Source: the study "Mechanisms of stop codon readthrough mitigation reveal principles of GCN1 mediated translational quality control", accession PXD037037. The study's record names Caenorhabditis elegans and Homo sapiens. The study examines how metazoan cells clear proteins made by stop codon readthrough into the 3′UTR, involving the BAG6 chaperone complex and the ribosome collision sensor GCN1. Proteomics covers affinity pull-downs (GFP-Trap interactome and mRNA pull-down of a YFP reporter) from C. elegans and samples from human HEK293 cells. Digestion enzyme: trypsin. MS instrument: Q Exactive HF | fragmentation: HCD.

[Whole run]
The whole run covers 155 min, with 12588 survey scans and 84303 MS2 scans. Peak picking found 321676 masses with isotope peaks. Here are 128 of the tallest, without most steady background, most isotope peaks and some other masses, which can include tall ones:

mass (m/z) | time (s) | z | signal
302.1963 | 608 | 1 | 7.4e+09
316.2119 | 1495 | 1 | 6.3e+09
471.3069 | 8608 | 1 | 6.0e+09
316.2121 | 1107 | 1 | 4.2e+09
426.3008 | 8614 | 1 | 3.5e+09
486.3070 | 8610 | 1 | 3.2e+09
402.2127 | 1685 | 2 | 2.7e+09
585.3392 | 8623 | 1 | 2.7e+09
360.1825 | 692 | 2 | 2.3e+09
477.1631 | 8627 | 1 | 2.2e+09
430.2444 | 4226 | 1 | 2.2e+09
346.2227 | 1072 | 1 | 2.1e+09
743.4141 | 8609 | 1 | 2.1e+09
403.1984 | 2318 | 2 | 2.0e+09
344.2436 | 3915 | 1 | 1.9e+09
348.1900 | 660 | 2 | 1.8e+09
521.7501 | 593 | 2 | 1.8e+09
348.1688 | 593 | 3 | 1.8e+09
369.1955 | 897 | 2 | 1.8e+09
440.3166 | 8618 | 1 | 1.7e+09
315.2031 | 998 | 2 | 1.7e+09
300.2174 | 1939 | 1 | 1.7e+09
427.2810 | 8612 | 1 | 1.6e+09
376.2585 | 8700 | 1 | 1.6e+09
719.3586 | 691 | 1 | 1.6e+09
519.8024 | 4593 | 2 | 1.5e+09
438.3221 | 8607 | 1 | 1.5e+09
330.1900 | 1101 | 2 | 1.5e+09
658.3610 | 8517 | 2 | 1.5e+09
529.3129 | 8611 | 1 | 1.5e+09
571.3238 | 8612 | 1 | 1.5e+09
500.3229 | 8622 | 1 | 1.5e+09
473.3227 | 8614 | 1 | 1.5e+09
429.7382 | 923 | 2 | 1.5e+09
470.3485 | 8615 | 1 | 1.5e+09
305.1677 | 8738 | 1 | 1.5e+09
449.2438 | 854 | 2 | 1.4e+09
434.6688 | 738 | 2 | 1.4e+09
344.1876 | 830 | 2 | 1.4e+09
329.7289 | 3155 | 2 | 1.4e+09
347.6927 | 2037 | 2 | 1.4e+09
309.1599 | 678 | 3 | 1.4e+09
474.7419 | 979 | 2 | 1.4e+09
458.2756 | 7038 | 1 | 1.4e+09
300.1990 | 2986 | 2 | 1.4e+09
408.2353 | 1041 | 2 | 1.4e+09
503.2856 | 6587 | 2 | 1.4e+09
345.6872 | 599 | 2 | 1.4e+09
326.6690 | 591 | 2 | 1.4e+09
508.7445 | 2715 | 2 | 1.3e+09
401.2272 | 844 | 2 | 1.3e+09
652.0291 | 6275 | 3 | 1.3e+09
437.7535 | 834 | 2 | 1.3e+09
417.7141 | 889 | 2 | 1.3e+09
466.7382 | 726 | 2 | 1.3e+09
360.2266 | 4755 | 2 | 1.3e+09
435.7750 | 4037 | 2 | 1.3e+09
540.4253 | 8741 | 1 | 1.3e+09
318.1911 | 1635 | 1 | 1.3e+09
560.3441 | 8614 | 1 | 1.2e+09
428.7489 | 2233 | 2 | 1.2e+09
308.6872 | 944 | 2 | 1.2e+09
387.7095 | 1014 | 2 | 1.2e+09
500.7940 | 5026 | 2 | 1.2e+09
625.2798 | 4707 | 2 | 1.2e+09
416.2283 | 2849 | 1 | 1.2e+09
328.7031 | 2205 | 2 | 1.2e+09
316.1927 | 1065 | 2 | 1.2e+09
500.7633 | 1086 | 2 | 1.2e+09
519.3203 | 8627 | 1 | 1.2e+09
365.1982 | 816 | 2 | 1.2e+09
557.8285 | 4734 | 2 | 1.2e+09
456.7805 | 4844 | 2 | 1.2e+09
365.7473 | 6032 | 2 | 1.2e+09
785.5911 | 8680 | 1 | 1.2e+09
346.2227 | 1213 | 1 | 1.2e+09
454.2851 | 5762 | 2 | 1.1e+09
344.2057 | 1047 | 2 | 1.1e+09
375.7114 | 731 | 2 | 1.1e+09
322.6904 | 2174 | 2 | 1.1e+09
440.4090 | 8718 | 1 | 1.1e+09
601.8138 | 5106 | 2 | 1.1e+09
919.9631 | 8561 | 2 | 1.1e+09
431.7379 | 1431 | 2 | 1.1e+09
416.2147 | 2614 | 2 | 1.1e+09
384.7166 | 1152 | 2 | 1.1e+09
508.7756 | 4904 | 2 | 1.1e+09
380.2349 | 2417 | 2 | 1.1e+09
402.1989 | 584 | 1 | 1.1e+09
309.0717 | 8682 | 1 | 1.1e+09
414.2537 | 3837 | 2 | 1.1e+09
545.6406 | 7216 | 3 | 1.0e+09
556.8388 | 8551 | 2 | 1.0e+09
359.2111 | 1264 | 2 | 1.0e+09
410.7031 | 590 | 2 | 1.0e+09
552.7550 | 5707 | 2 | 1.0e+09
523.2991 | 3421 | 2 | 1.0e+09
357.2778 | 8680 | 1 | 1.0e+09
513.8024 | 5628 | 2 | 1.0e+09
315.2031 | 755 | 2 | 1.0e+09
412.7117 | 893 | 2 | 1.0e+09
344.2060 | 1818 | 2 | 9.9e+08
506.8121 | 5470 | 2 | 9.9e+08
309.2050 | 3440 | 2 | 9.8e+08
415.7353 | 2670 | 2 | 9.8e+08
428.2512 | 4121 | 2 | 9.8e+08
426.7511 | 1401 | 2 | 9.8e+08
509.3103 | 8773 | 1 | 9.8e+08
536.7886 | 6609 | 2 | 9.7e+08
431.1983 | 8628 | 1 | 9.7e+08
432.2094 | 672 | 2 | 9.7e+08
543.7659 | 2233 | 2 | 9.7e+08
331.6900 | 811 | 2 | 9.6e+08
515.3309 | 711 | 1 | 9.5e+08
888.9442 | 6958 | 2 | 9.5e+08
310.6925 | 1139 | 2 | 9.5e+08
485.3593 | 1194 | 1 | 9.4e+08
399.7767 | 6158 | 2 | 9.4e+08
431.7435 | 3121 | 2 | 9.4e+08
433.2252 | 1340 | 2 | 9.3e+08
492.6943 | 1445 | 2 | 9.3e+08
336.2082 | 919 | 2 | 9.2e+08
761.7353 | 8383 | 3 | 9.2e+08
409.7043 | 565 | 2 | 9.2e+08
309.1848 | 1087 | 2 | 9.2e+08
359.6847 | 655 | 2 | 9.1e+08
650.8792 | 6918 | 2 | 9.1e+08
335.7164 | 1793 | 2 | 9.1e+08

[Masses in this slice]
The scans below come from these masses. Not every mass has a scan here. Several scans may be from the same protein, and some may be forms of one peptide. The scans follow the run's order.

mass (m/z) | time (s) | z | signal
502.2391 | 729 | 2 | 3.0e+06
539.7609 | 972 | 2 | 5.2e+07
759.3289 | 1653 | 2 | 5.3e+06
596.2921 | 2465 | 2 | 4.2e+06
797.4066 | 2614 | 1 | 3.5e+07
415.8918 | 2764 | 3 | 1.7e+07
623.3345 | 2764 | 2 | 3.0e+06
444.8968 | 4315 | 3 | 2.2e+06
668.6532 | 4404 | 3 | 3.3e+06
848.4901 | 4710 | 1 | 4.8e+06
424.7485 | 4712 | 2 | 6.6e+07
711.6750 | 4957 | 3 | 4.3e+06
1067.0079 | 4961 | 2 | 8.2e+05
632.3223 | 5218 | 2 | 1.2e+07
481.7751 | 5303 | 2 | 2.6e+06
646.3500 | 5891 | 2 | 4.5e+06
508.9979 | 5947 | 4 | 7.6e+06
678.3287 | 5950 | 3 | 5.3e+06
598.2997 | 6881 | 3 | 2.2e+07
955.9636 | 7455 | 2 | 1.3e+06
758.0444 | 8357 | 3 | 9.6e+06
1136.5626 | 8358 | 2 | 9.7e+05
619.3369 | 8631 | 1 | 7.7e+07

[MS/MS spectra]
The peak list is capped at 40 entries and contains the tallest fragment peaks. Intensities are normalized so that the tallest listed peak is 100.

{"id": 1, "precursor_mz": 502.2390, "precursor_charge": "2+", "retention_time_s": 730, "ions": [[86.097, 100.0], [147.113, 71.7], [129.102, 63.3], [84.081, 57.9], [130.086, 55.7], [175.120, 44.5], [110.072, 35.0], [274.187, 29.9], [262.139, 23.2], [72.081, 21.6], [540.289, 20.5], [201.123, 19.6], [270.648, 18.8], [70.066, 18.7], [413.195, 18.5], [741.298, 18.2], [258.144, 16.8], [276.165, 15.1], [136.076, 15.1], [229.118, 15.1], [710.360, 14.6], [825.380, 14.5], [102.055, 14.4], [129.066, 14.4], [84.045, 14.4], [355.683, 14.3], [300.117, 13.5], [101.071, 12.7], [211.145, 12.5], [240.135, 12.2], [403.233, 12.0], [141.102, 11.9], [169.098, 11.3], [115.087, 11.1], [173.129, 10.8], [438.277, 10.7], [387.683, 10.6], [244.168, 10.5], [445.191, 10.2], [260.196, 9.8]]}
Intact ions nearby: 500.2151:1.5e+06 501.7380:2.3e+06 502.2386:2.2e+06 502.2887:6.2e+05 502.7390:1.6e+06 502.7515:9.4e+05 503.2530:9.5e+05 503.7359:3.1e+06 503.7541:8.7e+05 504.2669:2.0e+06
What it could be:
* IDSM(ox)HEVR with an M+1 precursor - firm, 99%
Source protein: Elongation factor G, mitochondrial (gfm-1, Q9XV52)
Matched peaks: 175.12 = y1 | 274.19 = y2 | 403.23 = y3 | 540.29 = y4 | 270.65 = y4++ | 387.68 = y6++ | 445.19 = y7++ | 229.12 = b2 | 710.36 = y6-CH4SO | 355.68 = y6-CH4SO++ | 825.38 = y7-CH4SO | 413.20 = y7-CH4SO++ | 201.12 = a2 | 72.08 = Imm-V | 84.05 = Imm-E-H2O | 86.10 = Imm-L/I | 102.06 = Imm-E | 110.07 = Imm-H

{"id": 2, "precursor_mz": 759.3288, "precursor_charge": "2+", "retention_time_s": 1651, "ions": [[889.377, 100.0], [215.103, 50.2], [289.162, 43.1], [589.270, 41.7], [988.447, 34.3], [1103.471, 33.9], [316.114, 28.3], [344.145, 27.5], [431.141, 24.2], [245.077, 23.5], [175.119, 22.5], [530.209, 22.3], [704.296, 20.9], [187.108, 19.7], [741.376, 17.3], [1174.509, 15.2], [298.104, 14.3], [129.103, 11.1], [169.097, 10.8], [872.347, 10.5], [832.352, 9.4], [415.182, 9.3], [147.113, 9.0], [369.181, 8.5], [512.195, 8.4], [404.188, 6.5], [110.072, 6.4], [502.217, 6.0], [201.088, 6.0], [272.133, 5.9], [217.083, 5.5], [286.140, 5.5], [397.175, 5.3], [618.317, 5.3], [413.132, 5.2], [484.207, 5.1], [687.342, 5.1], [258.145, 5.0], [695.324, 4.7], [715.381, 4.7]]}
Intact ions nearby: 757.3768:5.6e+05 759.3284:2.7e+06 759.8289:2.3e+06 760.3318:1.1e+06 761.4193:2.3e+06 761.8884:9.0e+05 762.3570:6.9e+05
What it could be:
* VDEADVGQDGQDNR - firm, 99%
Source protein: Regulator of chromosome condensation (ran-3, Q18211)
Matched peaks: 175.12 = y1 | 289.16 = y2 | 404.19 = y3 | 589.27 = y5 | 704.30 = y6 | 832.35 = y7 | 889.38 = y8 | 988.45 = y9 | 1103.47 = y10 | 1174.51 = y11 | 215.10 = b2 | 344.15 = b3 | 415.18 = b4 | 530.21 = b5 | 272.13 = y2-NH3 | 872.35 = y8-NH3 | 397.18 = b4-H2O | 512.20 = b5-H2O | 187.11 = a2 | 502.22 = a5 | 201.09 = EA internal | 217.08 = DE-CO internal | 245.08 = DE internal | 286.14 = ADV internal | 298.10 = DEA-H2O internal | 316.11 = DEA internal | 431.14 = DEAD internal

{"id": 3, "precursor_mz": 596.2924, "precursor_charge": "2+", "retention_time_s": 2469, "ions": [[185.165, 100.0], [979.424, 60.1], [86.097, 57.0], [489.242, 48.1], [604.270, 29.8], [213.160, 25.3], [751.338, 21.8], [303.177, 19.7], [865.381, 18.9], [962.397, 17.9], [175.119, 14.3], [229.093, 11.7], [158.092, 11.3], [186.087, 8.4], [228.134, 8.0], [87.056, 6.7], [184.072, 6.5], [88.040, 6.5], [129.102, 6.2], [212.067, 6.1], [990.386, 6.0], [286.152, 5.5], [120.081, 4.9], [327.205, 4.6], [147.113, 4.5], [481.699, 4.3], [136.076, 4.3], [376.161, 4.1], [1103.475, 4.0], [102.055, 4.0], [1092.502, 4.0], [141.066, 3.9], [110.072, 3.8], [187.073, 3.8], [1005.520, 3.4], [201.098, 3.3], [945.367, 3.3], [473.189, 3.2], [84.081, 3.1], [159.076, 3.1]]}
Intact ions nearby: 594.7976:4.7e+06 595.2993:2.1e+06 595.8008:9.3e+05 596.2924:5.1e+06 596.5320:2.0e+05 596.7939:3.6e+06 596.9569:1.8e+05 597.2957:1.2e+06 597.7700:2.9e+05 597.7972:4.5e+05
What it could be:
* VINNFDGEQR - firm, 99%
Source protein: Probable protein phosphatase 2C T23F11.1 (ppm-2, P49596)
Matched peaks: 175.12 = y1 | 303.18 = y2 | 489.24 = y4 | 604.27 = y5 | 751.34 = y6 | 865.38 = y7 | 979.42 = y8 | 1092.50 = y9 | 213.16 = b2 | 327.21 = b3 | 158.09 = y1-NH3 | 286.15 = y2-NH3 | 962.40 = y8-NH3 | 481.70 = y8-NH3++ | 185.17 = a2 | 159.08 = GE-CO internal | 187.07 = GE internal | 201.10 = NN-CO internal | 228.13 = IN internal | 229.09 = NN internal | 376.16 = NNF internal | 86.10 = Imm-L/I | 87.06 = Imm-N | 88.04 = Imm-D | 102.06 = Imm-E | 120.08 = Imm-F

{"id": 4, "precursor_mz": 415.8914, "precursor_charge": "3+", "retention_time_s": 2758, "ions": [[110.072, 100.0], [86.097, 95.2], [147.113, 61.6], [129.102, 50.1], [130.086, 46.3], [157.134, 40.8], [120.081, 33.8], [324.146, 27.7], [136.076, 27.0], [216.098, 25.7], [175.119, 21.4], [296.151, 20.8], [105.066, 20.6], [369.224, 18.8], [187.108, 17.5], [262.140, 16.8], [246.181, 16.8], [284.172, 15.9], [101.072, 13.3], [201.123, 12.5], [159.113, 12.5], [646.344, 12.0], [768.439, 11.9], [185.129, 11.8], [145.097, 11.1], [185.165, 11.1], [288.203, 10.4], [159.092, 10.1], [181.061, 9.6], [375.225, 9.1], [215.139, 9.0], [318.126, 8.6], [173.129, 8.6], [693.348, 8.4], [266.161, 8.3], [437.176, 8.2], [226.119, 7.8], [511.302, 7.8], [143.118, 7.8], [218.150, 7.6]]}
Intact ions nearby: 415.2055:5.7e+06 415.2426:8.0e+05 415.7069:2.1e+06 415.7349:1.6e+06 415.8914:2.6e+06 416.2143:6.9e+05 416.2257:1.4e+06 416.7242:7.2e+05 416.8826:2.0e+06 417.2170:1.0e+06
What it could be:
* VSQYSGINLHK - firm, 99%
Source protein: Probable protein phosphatase 2C T23F11.1 (ppm-2, P49596)
Matched peaks: 147.11 = y1 | 284.17 = y2 | 511.30 = y4 | 768.44 = y7 | 187.11 = b2 | 129.10 = y1-H2O | 130.09 = y1-NH3 | 266.16 = y2-H2O | 159.11 = a2 | 216.10 = SQ internal | 86.10 = Imm-L/I | 101.07 = Imm-Q | 110.07 = Imm-H | 136.08 = Imm-Y

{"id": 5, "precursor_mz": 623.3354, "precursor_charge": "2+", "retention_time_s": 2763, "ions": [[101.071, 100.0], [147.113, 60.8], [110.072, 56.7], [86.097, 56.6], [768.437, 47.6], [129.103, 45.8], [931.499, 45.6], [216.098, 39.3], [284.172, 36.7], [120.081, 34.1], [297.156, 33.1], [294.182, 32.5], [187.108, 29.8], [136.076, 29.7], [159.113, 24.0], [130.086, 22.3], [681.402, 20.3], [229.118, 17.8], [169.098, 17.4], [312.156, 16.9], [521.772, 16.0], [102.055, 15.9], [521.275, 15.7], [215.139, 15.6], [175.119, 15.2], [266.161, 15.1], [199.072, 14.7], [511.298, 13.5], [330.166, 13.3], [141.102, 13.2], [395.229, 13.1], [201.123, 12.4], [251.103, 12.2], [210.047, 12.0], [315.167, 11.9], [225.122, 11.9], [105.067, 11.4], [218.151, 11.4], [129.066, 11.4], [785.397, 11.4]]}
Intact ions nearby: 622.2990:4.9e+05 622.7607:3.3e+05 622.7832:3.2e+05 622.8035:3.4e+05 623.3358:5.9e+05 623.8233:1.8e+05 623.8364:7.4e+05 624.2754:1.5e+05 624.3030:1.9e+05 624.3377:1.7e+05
The same neutral mass as scan 4, in a different charge state and at about the same time. Shared peaks include that scan's b2, y1, y2, y4 and y7.
What it could be:
* VSQYSGINLHK - firm, 99%
Source protein: Probable protein phosphatase 2C T23F11.1 (ppm-2, P49596)
Matched peaks: 147.11 = y1 | 284.17 = y2 | 511.30 = y4 | 681.40 = y6 | 768.44 = y7 | 931.50 = y8 | 187.11 = b2 | 315.17 = b3 | 129.10 = y1-H2O | 130.09 = y1-NH3 | 266.16 = y2-H2O | 521.28 = y9-H2O++ | 521.77 = y9-NH3++ | 169.10 = b2-H2O | 297.16 = b3-H2O | 159.11 = a2 | 216.10 = SQ internal | 251.10 = YS internal | 86.10 = Imm-L/I | 101.07 = Imm-Q | 110.07 = Imm-H | 136.08 = Imm-Y

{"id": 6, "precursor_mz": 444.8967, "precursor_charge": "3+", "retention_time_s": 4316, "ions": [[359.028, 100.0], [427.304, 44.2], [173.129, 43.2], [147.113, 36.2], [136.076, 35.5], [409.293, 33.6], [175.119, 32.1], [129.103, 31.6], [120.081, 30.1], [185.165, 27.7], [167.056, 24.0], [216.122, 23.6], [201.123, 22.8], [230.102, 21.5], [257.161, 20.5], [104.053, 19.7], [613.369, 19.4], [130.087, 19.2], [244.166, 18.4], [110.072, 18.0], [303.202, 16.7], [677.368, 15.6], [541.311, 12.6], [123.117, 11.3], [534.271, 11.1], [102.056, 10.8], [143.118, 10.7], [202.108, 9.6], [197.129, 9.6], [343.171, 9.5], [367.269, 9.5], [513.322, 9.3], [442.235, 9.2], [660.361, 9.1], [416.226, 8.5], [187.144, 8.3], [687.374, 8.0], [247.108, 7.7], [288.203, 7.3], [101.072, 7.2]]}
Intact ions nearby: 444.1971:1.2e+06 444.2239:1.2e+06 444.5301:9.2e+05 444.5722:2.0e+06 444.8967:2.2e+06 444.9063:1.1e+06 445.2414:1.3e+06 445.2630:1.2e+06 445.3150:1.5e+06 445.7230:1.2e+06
What it could be:
* APHGIPPEMLDR - tentative, 60%
* something else - tentative, 40%
Source protein: RuvB-like 1 (ruvb-1, O17607), if the peptide is right
Matched peaks: 175.12 = y1 | 534.27 = y4 | 102.06 = Imm-E | 104.05 = Imm-M | 110.07 = Imm-H

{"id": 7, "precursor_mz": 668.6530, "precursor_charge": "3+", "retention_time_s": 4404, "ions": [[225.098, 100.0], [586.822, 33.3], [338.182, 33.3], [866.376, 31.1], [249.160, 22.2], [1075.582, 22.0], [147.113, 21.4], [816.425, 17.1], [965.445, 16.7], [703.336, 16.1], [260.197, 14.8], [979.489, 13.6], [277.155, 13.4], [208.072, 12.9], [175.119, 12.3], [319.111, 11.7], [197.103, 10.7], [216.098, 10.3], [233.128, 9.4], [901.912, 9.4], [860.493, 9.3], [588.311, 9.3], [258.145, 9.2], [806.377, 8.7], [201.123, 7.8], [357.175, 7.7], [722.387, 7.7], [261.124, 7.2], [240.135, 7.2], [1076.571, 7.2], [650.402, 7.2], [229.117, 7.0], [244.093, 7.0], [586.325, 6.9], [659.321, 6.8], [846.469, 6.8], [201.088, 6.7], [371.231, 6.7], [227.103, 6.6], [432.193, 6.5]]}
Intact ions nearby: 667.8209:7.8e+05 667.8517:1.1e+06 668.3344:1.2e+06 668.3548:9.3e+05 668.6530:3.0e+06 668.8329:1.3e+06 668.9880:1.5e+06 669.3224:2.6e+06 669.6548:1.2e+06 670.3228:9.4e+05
What it could be:
* SHIYLDAEESHSVM(ox)ELK - good, 90%
Source protein: RNA polymerase II transcription factor SIII p18 subunit (elb-1, G5ECR7)
Matched peaks: 147.11 = y1 | 260.20 = y2 | 225.10 = b2 | 338.18 = b3 | 371.23 = y3-H2O | 197.10 = a2
Probably mixed in: LDQYLDENAVR [z=2] - 175.12 = y1 | 229.12 = b2 | 357.18 = b3 | 588.31 = y5 | 703.34 = y6 | 816.43 = y7 | 979.49 = y8

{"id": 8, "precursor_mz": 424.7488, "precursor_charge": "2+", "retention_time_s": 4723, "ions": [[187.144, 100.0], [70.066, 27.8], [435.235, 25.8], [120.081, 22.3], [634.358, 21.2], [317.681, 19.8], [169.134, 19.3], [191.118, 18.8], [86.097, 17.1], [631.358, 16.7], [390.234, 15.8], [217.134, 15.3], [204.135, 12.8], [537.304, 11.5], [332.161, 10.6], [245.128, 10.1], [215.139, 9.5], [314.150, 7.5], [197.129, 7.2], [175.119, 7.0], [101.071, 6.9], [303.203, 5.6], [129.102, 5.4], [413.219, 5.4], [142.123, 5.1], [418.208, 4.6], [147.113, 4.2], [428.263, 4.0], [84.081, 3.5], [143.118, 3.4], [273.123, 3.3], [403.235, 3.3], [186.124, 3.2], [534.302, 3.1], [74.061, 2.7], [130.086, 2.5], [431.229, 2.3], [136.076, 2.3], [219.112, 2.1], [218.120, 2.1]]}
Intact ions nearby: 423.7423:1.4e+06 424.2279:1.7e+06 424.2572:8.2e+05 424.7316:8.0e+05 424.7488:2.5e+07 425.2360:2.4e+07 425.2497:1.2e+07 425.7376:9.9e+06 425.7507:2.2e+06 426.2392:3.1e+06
What it could be:
* TIPFSVGK - firm, 99%
Source protein: CYtochrome P450 family (cyp-14a5, Q27531)
Matched peaks: 147.11 = y1 | 204.14 = y2 | 303.20 = y3 | 390.23 = y4 | 537.30 = y5 | 634.36 = y6 | 317.68 = y6++ | 215.14 = b2 | 129.10 = y1-H2O | 130.09 = y1-NH3 | 186.12 = y2-H2O | 197.13 = b2-H2O | 74.06 = a1 | 187.14 = a2 | 217.13 = PF-CO internal | 245.13 = PF internal | 314.15 = PFS-H2O internal | 332.16 = PFS internal | 431.23 = PFSV internal | 70.07 = Imm-P | 84.08 = Imm-K-NH3 | 86.10 = Imm-L/I | 120.08 = Imm-F

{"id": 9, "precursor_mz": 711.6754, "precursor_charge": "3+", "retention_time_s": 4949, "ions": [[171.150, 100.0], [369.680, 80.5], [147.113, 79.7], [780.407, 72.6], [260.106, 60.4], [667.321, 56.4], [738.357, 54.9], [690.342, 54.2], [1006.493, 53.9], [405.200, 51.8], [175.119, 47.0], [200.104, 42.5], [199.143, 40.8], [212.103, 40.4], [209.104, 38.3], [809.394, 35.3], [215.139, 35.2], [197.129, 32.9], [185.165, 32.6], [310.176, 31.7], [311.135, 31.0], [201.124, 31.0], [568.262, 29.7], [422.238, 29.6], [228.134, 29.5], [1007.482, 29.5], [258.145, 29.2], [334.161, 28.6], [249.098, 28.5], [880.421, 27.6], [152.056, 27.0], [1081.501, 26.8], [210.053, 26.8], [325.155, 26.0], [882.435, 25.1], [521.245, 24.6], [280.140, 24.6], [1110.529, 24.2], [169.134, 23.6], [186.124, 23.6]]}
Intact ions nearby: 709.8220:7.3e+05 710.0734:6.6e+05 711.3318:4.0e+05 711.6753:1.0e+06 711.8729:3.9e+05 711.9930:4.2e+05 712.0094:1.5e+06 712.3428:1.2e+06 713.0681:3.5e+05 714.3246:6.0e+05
What it could be:
* VVQAQYWHDPNQVEEYK - good, 90%
Source protein: Palmitoyl-protein thioesterase 1 (ppt-1, Q20390)
Matched peaks: 147.11 = y1 | 310.18 = y2 | 568.26 = y4 | 667.32 = y5 | 1006.49 = y8 | 199.14 = b2 | 171.15 = a2

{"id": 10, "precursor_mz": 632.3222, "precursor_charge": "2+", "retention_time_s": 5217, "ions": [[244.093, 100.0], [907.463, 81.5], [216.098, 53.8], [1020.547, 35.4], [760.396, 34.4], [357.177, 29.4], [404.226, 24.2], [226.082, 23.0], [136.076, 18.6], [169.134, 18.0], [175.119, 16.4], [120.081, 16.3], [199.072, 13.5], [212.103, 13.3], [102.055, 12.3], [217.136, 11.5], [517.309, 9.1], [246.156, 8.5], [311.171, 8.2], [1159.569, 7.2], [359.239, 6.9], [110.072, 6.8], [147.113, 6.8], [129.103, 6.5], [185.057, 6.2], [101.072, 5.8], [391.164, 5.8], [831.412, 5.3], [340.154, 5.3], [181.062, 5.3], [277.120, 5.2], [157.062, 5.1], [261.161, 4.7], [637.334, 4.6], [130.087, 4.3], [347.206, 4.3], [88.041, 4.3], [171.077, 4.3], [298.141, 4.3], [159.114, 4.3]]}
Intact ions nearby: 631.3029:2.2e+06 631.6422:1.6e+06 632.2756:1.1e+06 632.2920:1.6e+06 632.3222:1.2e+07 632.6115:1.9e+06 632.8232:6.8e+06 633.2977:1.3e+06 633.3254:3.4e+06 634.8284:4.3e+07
What it could be:
* NEIFENIGTAR - firm, 99%
Source protein: CYtochrome P450 family (cyp-14a5, Q27531)
Matched peaks: 175.12 = y1 | 246.16 = y2 | 347.21 = y3 | 404.23 = y4 | 517.31 = y5 | 760.40 = y7 | 907.46 = y8 | 1020.55 = y9 | 244.09 = b2 | 357.18 = b3 | 226.08 = b2-H2O | 340.15 = b3-NH3 | 216.10 = a2 | 261.16 = IF internal | 277.12 = FE internal | 391.16 = FEN internal | 102.06 = Imm-E | 120.08 = Imm-F

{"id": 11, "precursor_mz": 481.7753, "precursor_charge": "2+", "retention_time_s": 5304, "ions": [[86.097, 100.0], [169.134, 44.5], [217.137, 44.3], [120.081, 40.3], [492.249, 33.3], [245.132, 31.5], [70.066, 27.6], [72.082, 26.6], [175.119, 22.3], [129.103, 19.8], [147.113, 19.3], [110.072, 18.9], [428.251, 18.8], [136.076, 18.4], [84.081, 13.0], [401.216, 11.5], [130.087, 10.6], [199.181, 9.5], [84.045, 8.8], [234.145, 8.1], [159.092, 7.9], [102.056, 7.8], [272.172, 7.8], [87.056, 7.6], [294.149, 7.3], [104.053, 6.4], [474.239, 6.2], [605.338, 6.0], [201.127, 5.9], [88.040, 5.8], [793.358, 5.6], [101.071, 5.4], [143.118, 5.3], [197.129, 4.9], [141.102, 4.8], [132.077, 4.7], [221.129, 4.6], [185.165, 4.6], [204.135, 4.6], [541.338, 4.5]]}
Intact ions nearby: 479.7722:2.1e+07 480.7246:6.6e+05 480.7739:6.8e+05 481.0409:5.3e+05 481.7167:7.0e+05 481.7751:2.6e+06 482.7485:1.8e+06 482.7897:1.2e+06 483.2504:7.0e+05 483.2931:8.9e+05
What it could be:
* LMIIPTM(ox)K - firm, 99%
Source protein: RuvB-like 1 (ruvb-1, O17607)
Matched peaks: 147.11 = y1 | 294.15 = y2 | 492.25 = y4 | 605.34 = y5 | 245.13 = b2 | 129.10 = y1-H2O | 130.09 = y1-NH3 | 428.25 = y4-CH4SO | 474.24 = y4-H2O | 541.34 = y5-CH4SO | 217.14 = a2 | 70.07 = Imm-P | 84.08 = Imm-K-NH3 | 86.10 = Imm-L/I | 104.05 = Imm-M

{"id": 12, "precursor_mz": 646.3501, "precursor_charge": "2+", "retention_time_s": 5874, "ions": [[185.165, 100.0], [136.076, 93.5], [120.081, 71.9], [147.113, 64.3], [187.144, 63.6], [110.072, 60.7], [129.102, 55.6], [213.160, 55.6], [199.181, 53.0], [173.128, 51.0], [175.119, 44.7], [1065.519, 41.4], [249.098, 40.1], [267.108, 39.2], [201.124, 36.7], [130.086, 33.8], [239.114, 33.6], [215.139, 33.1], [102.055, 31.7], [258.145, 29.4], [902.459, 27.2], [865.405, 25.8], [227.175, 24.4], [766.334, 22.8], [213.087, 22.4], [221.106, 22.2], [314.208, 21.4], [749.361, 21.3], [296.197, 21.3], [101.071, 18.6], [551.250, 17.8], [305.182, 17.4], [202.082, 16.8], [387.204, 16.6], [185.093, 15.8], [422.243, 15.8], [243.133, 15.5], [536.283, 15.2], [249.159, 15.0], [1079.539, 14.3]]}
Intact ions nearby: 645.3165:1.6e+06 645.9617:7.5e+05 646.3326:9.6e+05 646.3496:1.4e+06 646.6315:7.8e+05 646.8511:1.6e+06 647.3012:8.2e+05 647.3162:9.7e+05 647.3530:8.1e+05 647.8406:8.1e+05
What it could be:
* LVTLVDNDFQK - good, 90%
Matched peaks: 147.11 = y1 | 422.24 = y3 | 766.33 = y6 | 865.41 = y7 | 1079.54 = y9 | 213.16 = b2 | 314.21 = b3 | 129.10 = y1-H2O | 130.09 = y1-NH3 | 258.15 = y2-NH3 | 296.20 = b3-H2O | 185.17 = a2 | 101.07 = Imm-Q | 120.08 = Imm-F

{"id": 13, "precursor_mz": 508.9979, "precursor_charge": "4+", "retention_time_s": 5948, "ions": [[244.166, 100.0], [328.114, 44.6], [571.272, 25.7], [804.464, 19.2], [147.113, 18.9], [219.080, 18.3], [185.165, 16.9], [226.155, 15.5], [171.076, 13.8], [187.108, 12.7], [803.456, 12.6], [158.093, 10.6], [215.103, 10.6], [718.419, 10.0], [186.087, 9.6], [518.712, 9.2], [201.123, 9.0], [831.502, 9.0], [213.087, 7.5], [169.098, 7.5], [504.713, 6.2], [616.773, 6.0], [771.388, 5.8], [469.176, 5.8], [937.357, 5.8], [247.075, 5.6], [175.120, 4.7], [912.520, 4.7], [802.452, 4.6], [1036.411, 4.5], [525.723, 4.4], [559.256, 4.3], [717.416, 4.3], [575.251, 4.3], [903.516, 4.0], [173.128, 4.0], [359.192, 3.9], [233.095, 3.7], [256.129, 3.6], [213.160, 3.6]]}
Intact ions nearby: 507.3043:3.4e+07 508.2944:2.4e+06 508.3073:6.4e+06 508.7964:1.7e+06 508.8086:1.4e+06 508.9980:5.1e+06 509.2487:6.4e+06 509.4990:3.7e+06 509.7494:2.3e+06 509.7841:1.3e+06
What it could be:
* VDMEDAHTHLLSLPDDPK - good, 90%
Source protein: Probable protein phosphatase 2C T23F11.1 (ppm-2, P49596)
Matched peaks: 147.11 = y1 | 244.17 = y2 | 359.19 = y3 | 571.27 = y5 | 771.39 = y7 | 215.10 = b2 | 1036.41 = b9 | 518.71 = b9++ | 575.25 = b10++ | 226.16 = y2-H2O | 187.11 = a2 | 173.13 = LS-CO internal | 201.12 = LS internal | 213.09 = PD internal | 219.08 = DM-CO internal | 247.08 = DM internal | 328.11 = PDD internal

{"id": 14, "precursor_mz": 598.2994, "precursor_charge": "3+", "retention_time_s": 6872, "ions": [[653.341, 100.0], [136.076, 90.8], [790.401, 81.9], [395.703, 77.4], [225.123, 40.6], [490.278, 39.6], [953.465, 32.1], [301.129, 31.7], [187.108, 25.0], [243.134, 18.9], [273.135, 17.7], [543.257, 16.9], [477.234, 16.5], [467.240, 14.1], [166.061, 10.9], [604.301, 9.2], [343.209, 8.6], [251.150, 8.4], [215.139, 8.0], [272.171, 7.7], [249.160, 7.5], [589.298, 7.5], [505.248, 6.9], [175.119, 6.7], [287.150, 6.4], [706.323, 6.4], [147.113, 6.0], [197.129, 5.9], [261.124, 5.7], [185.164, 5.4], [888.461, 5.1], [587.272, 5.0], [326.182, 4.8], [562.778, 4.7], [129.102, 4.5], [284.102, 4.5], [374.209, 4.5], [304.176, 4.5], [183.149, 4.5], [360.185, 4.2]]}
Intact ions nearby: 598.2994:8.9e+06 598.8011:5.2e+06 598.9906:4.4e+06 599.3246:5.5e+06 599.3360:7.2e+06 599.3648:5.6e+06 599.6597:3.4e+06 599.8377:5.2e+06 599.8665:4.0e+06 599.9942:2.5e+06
What it could be:
* IHFMDVDGDHLQIPR - tentative, 60%
* something else - tentative, 40%
Source protein: Palmitoyl-protein thioesterase 1 (ppt-1, Q20390), if the peptide is right
Matched peaks: 175.12 = y1 | 272.17 = y2 | 251.15 = b2

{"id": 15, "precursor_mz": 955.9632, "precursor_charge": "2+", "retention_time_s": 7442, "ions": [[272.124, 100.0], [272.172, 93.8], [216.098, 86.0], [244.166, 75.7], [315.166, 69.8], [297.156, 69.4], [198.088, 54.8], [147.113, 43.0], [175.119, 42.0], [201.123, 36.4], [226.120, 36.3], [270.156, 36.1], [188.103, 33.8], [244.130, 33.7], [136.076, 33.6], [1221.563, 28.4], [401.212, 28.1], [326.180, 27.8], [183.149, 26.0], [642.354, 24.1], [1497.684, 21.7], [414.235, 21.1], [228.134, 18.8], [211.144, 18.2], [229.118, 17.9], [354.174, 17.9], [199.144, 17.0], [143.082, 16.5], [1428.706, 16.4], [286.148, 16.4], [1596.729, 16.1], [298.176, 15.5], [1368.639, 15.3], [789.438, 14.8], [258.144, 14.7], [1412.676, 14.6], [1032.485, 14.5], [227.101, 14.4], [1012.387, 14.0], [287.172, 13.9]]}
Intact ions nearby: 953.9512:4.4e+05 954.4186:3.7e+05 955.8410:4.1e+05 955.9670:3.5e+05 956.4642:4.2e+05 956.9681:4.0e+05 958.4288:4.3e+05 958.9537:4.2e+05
What it could be:
* NTVVEFSDETFGNNIPK - firm, 99%
Source protein: Elongation factor G, mitochondrial (gfm-1, Q9XV52)
Matched peaks: 147.11 = y1 | 244.17 = y2 | 642.35 = y6 | 789.44 = y7 | 1221.56 = y11 | 1368.64 = y12 | 1497.68 = y13 | 1596.73 = y14 | 216.10 = b2 | 315.17 = b3 | 414.24 = b4 | 198.09 = b2-H2O | 297.16 = b3-H2O | 188.10 = a2 | 287.17 = a3 | 183.15 = IP-CO internal | 199.14 = VV internal | 201.12 = TV internal | 211.14 = IP internal | 228.13 = NI internal | 229.12 = VE internal

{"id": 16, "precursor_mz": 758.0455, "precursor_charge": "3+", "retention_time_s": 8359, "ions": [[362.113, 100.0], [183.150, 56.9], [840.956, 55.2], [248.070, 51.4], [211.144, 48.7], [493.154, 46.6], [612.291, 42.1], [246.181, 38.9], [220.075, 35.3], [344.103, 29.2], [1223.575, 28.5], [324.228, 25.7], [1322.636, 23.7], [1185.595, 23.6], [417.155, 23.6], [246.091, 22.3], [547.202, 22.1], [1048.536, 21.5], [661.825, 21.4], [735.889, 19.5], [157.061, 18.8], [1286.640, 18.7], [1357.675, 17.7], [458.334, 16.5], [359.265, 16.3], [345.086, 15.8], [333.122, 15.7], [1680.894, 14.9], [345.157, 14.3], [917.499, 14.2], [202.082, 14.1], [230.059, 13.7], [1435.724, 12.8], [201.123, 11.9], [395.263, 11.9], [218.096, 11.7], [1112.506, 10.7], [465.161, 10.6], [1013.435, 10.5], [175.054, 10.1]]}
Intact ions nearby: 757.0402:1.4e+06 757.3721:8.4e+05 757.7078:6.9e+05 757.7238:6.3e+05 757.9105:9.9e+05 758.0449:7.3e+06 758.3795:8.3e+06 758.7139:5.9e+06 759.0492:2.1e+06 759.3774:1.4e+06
What it could be:
* C(cam)SNMVPILATHMNTEDVLVK - firm, 99%
Source protein: CYtochrome P450 family (cyp-14a5, Q27531)
Matched peaks: 246.18 = y2 | 359.27 = y3 | 458.33 = y4 | 917.50 = y8 | 1048.54 = y9 | 1185.60 = y10 | 1286.64 = y11 | 1357.68 = y12 | 735.89 = y13++ | 1680.89 = y15 | 840.96 = y15++ | 248.07 = b2 | 362.11 = b3 | 493.15 = b4 | 230.06 = b2-H2O | 344.10 = b3-H2O | 345.09 = b3-NH3 | 220.08 = a2 | 465.16 = a4 | 183.15 = PI-CO internal | 202.08 = SN internal | 211.14 = PI internal | 218.10 = NM-CO internal | 246.09 = NM internal | 324.23 = PIL internal | 333.12 = SNM internal | 345.16 = NMV internal | 395.26 = PILA internal

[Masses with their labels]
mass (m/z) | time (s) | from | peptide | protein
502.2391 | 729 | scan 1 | IDSM(ox)HEVR with an M+1 precursor | gfm-1
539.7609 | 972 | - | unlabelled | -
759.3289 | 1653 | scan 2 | VDEADVGQDGQDNR | ran-3
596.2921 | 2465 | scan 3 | VINNFDGEQR | ppm-2
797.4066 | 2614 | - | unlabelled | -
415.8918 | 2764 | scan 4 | VSQYSGINLHK | ppm-2
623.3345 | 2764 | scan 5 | VSQYSGINLHK | ppm-2
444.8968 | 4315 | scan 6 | APHGIPPEMLDR (uncertain) | ruvb-1, if the peptide is right
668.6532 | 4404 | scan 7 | SHIYLDAEESHSVM(ox)ELK | elb-1
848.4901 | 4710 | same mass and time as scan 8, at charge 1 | TIPFSVGK | cyp-14a5
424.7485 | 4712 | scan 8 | TIPFSVGK | cyp-14a5
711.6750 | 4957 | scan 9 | VVQAQYWHDPNQVEEYK | ppt-1
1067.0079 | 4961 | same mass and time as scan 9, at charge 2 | VVQAQYWHDPNQVEEYK | ppt-1
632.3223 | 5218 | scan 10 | NEIFENIGTAR | cyp-14a5
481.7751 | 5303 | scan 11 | LMIIPTM(ox)K | ruvb-1
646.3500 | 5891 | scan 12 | LVTLVDNDFQK | -
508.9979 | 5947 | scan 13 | VDMEDAHTHLLSLPDDPK | ppm-2
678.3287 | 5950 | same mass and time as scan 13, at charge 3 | VDMEDAHTHLLSLPDDPK | ppm-2
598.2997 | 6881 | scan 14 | IHFMDVDGDHLQIPR (uncertain) | ppt-1, if the peptide is right
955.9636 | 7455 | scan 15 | NTVVEFSDETFGNNIPK | gfm-1
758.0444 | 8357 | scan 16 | C(cam)SNMVPILATHMNTEDVLVK | cyp-14a5
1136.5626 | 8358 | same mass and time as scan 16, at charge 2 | C(cam)SNMVPILATHMNTEDVLVK | cyp-14a5
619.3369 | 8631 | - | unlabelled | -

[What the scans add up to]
- Scans 1 and 15: 2 peptides of Elongation factor G, mitochondrial (gfm-1, Q9XV52). These scans cover residues 71-78 and 561-577 of its 750 residues.
- Scans 3, 4, 5 and 13: 3 peptides of Probable protein phosphatase 2C T23F11.1 (ppm-2, P49596). These scans cover residues 34-51, 66-76 and 325-334 of its 356 residues.
- Scans 8, 10 and 16: 3 peptides of CYtochrome P450 family (cyp-14a5, Q27531). These scans cover residues 326-336, 359-378 and 429-436 of its 492 residues.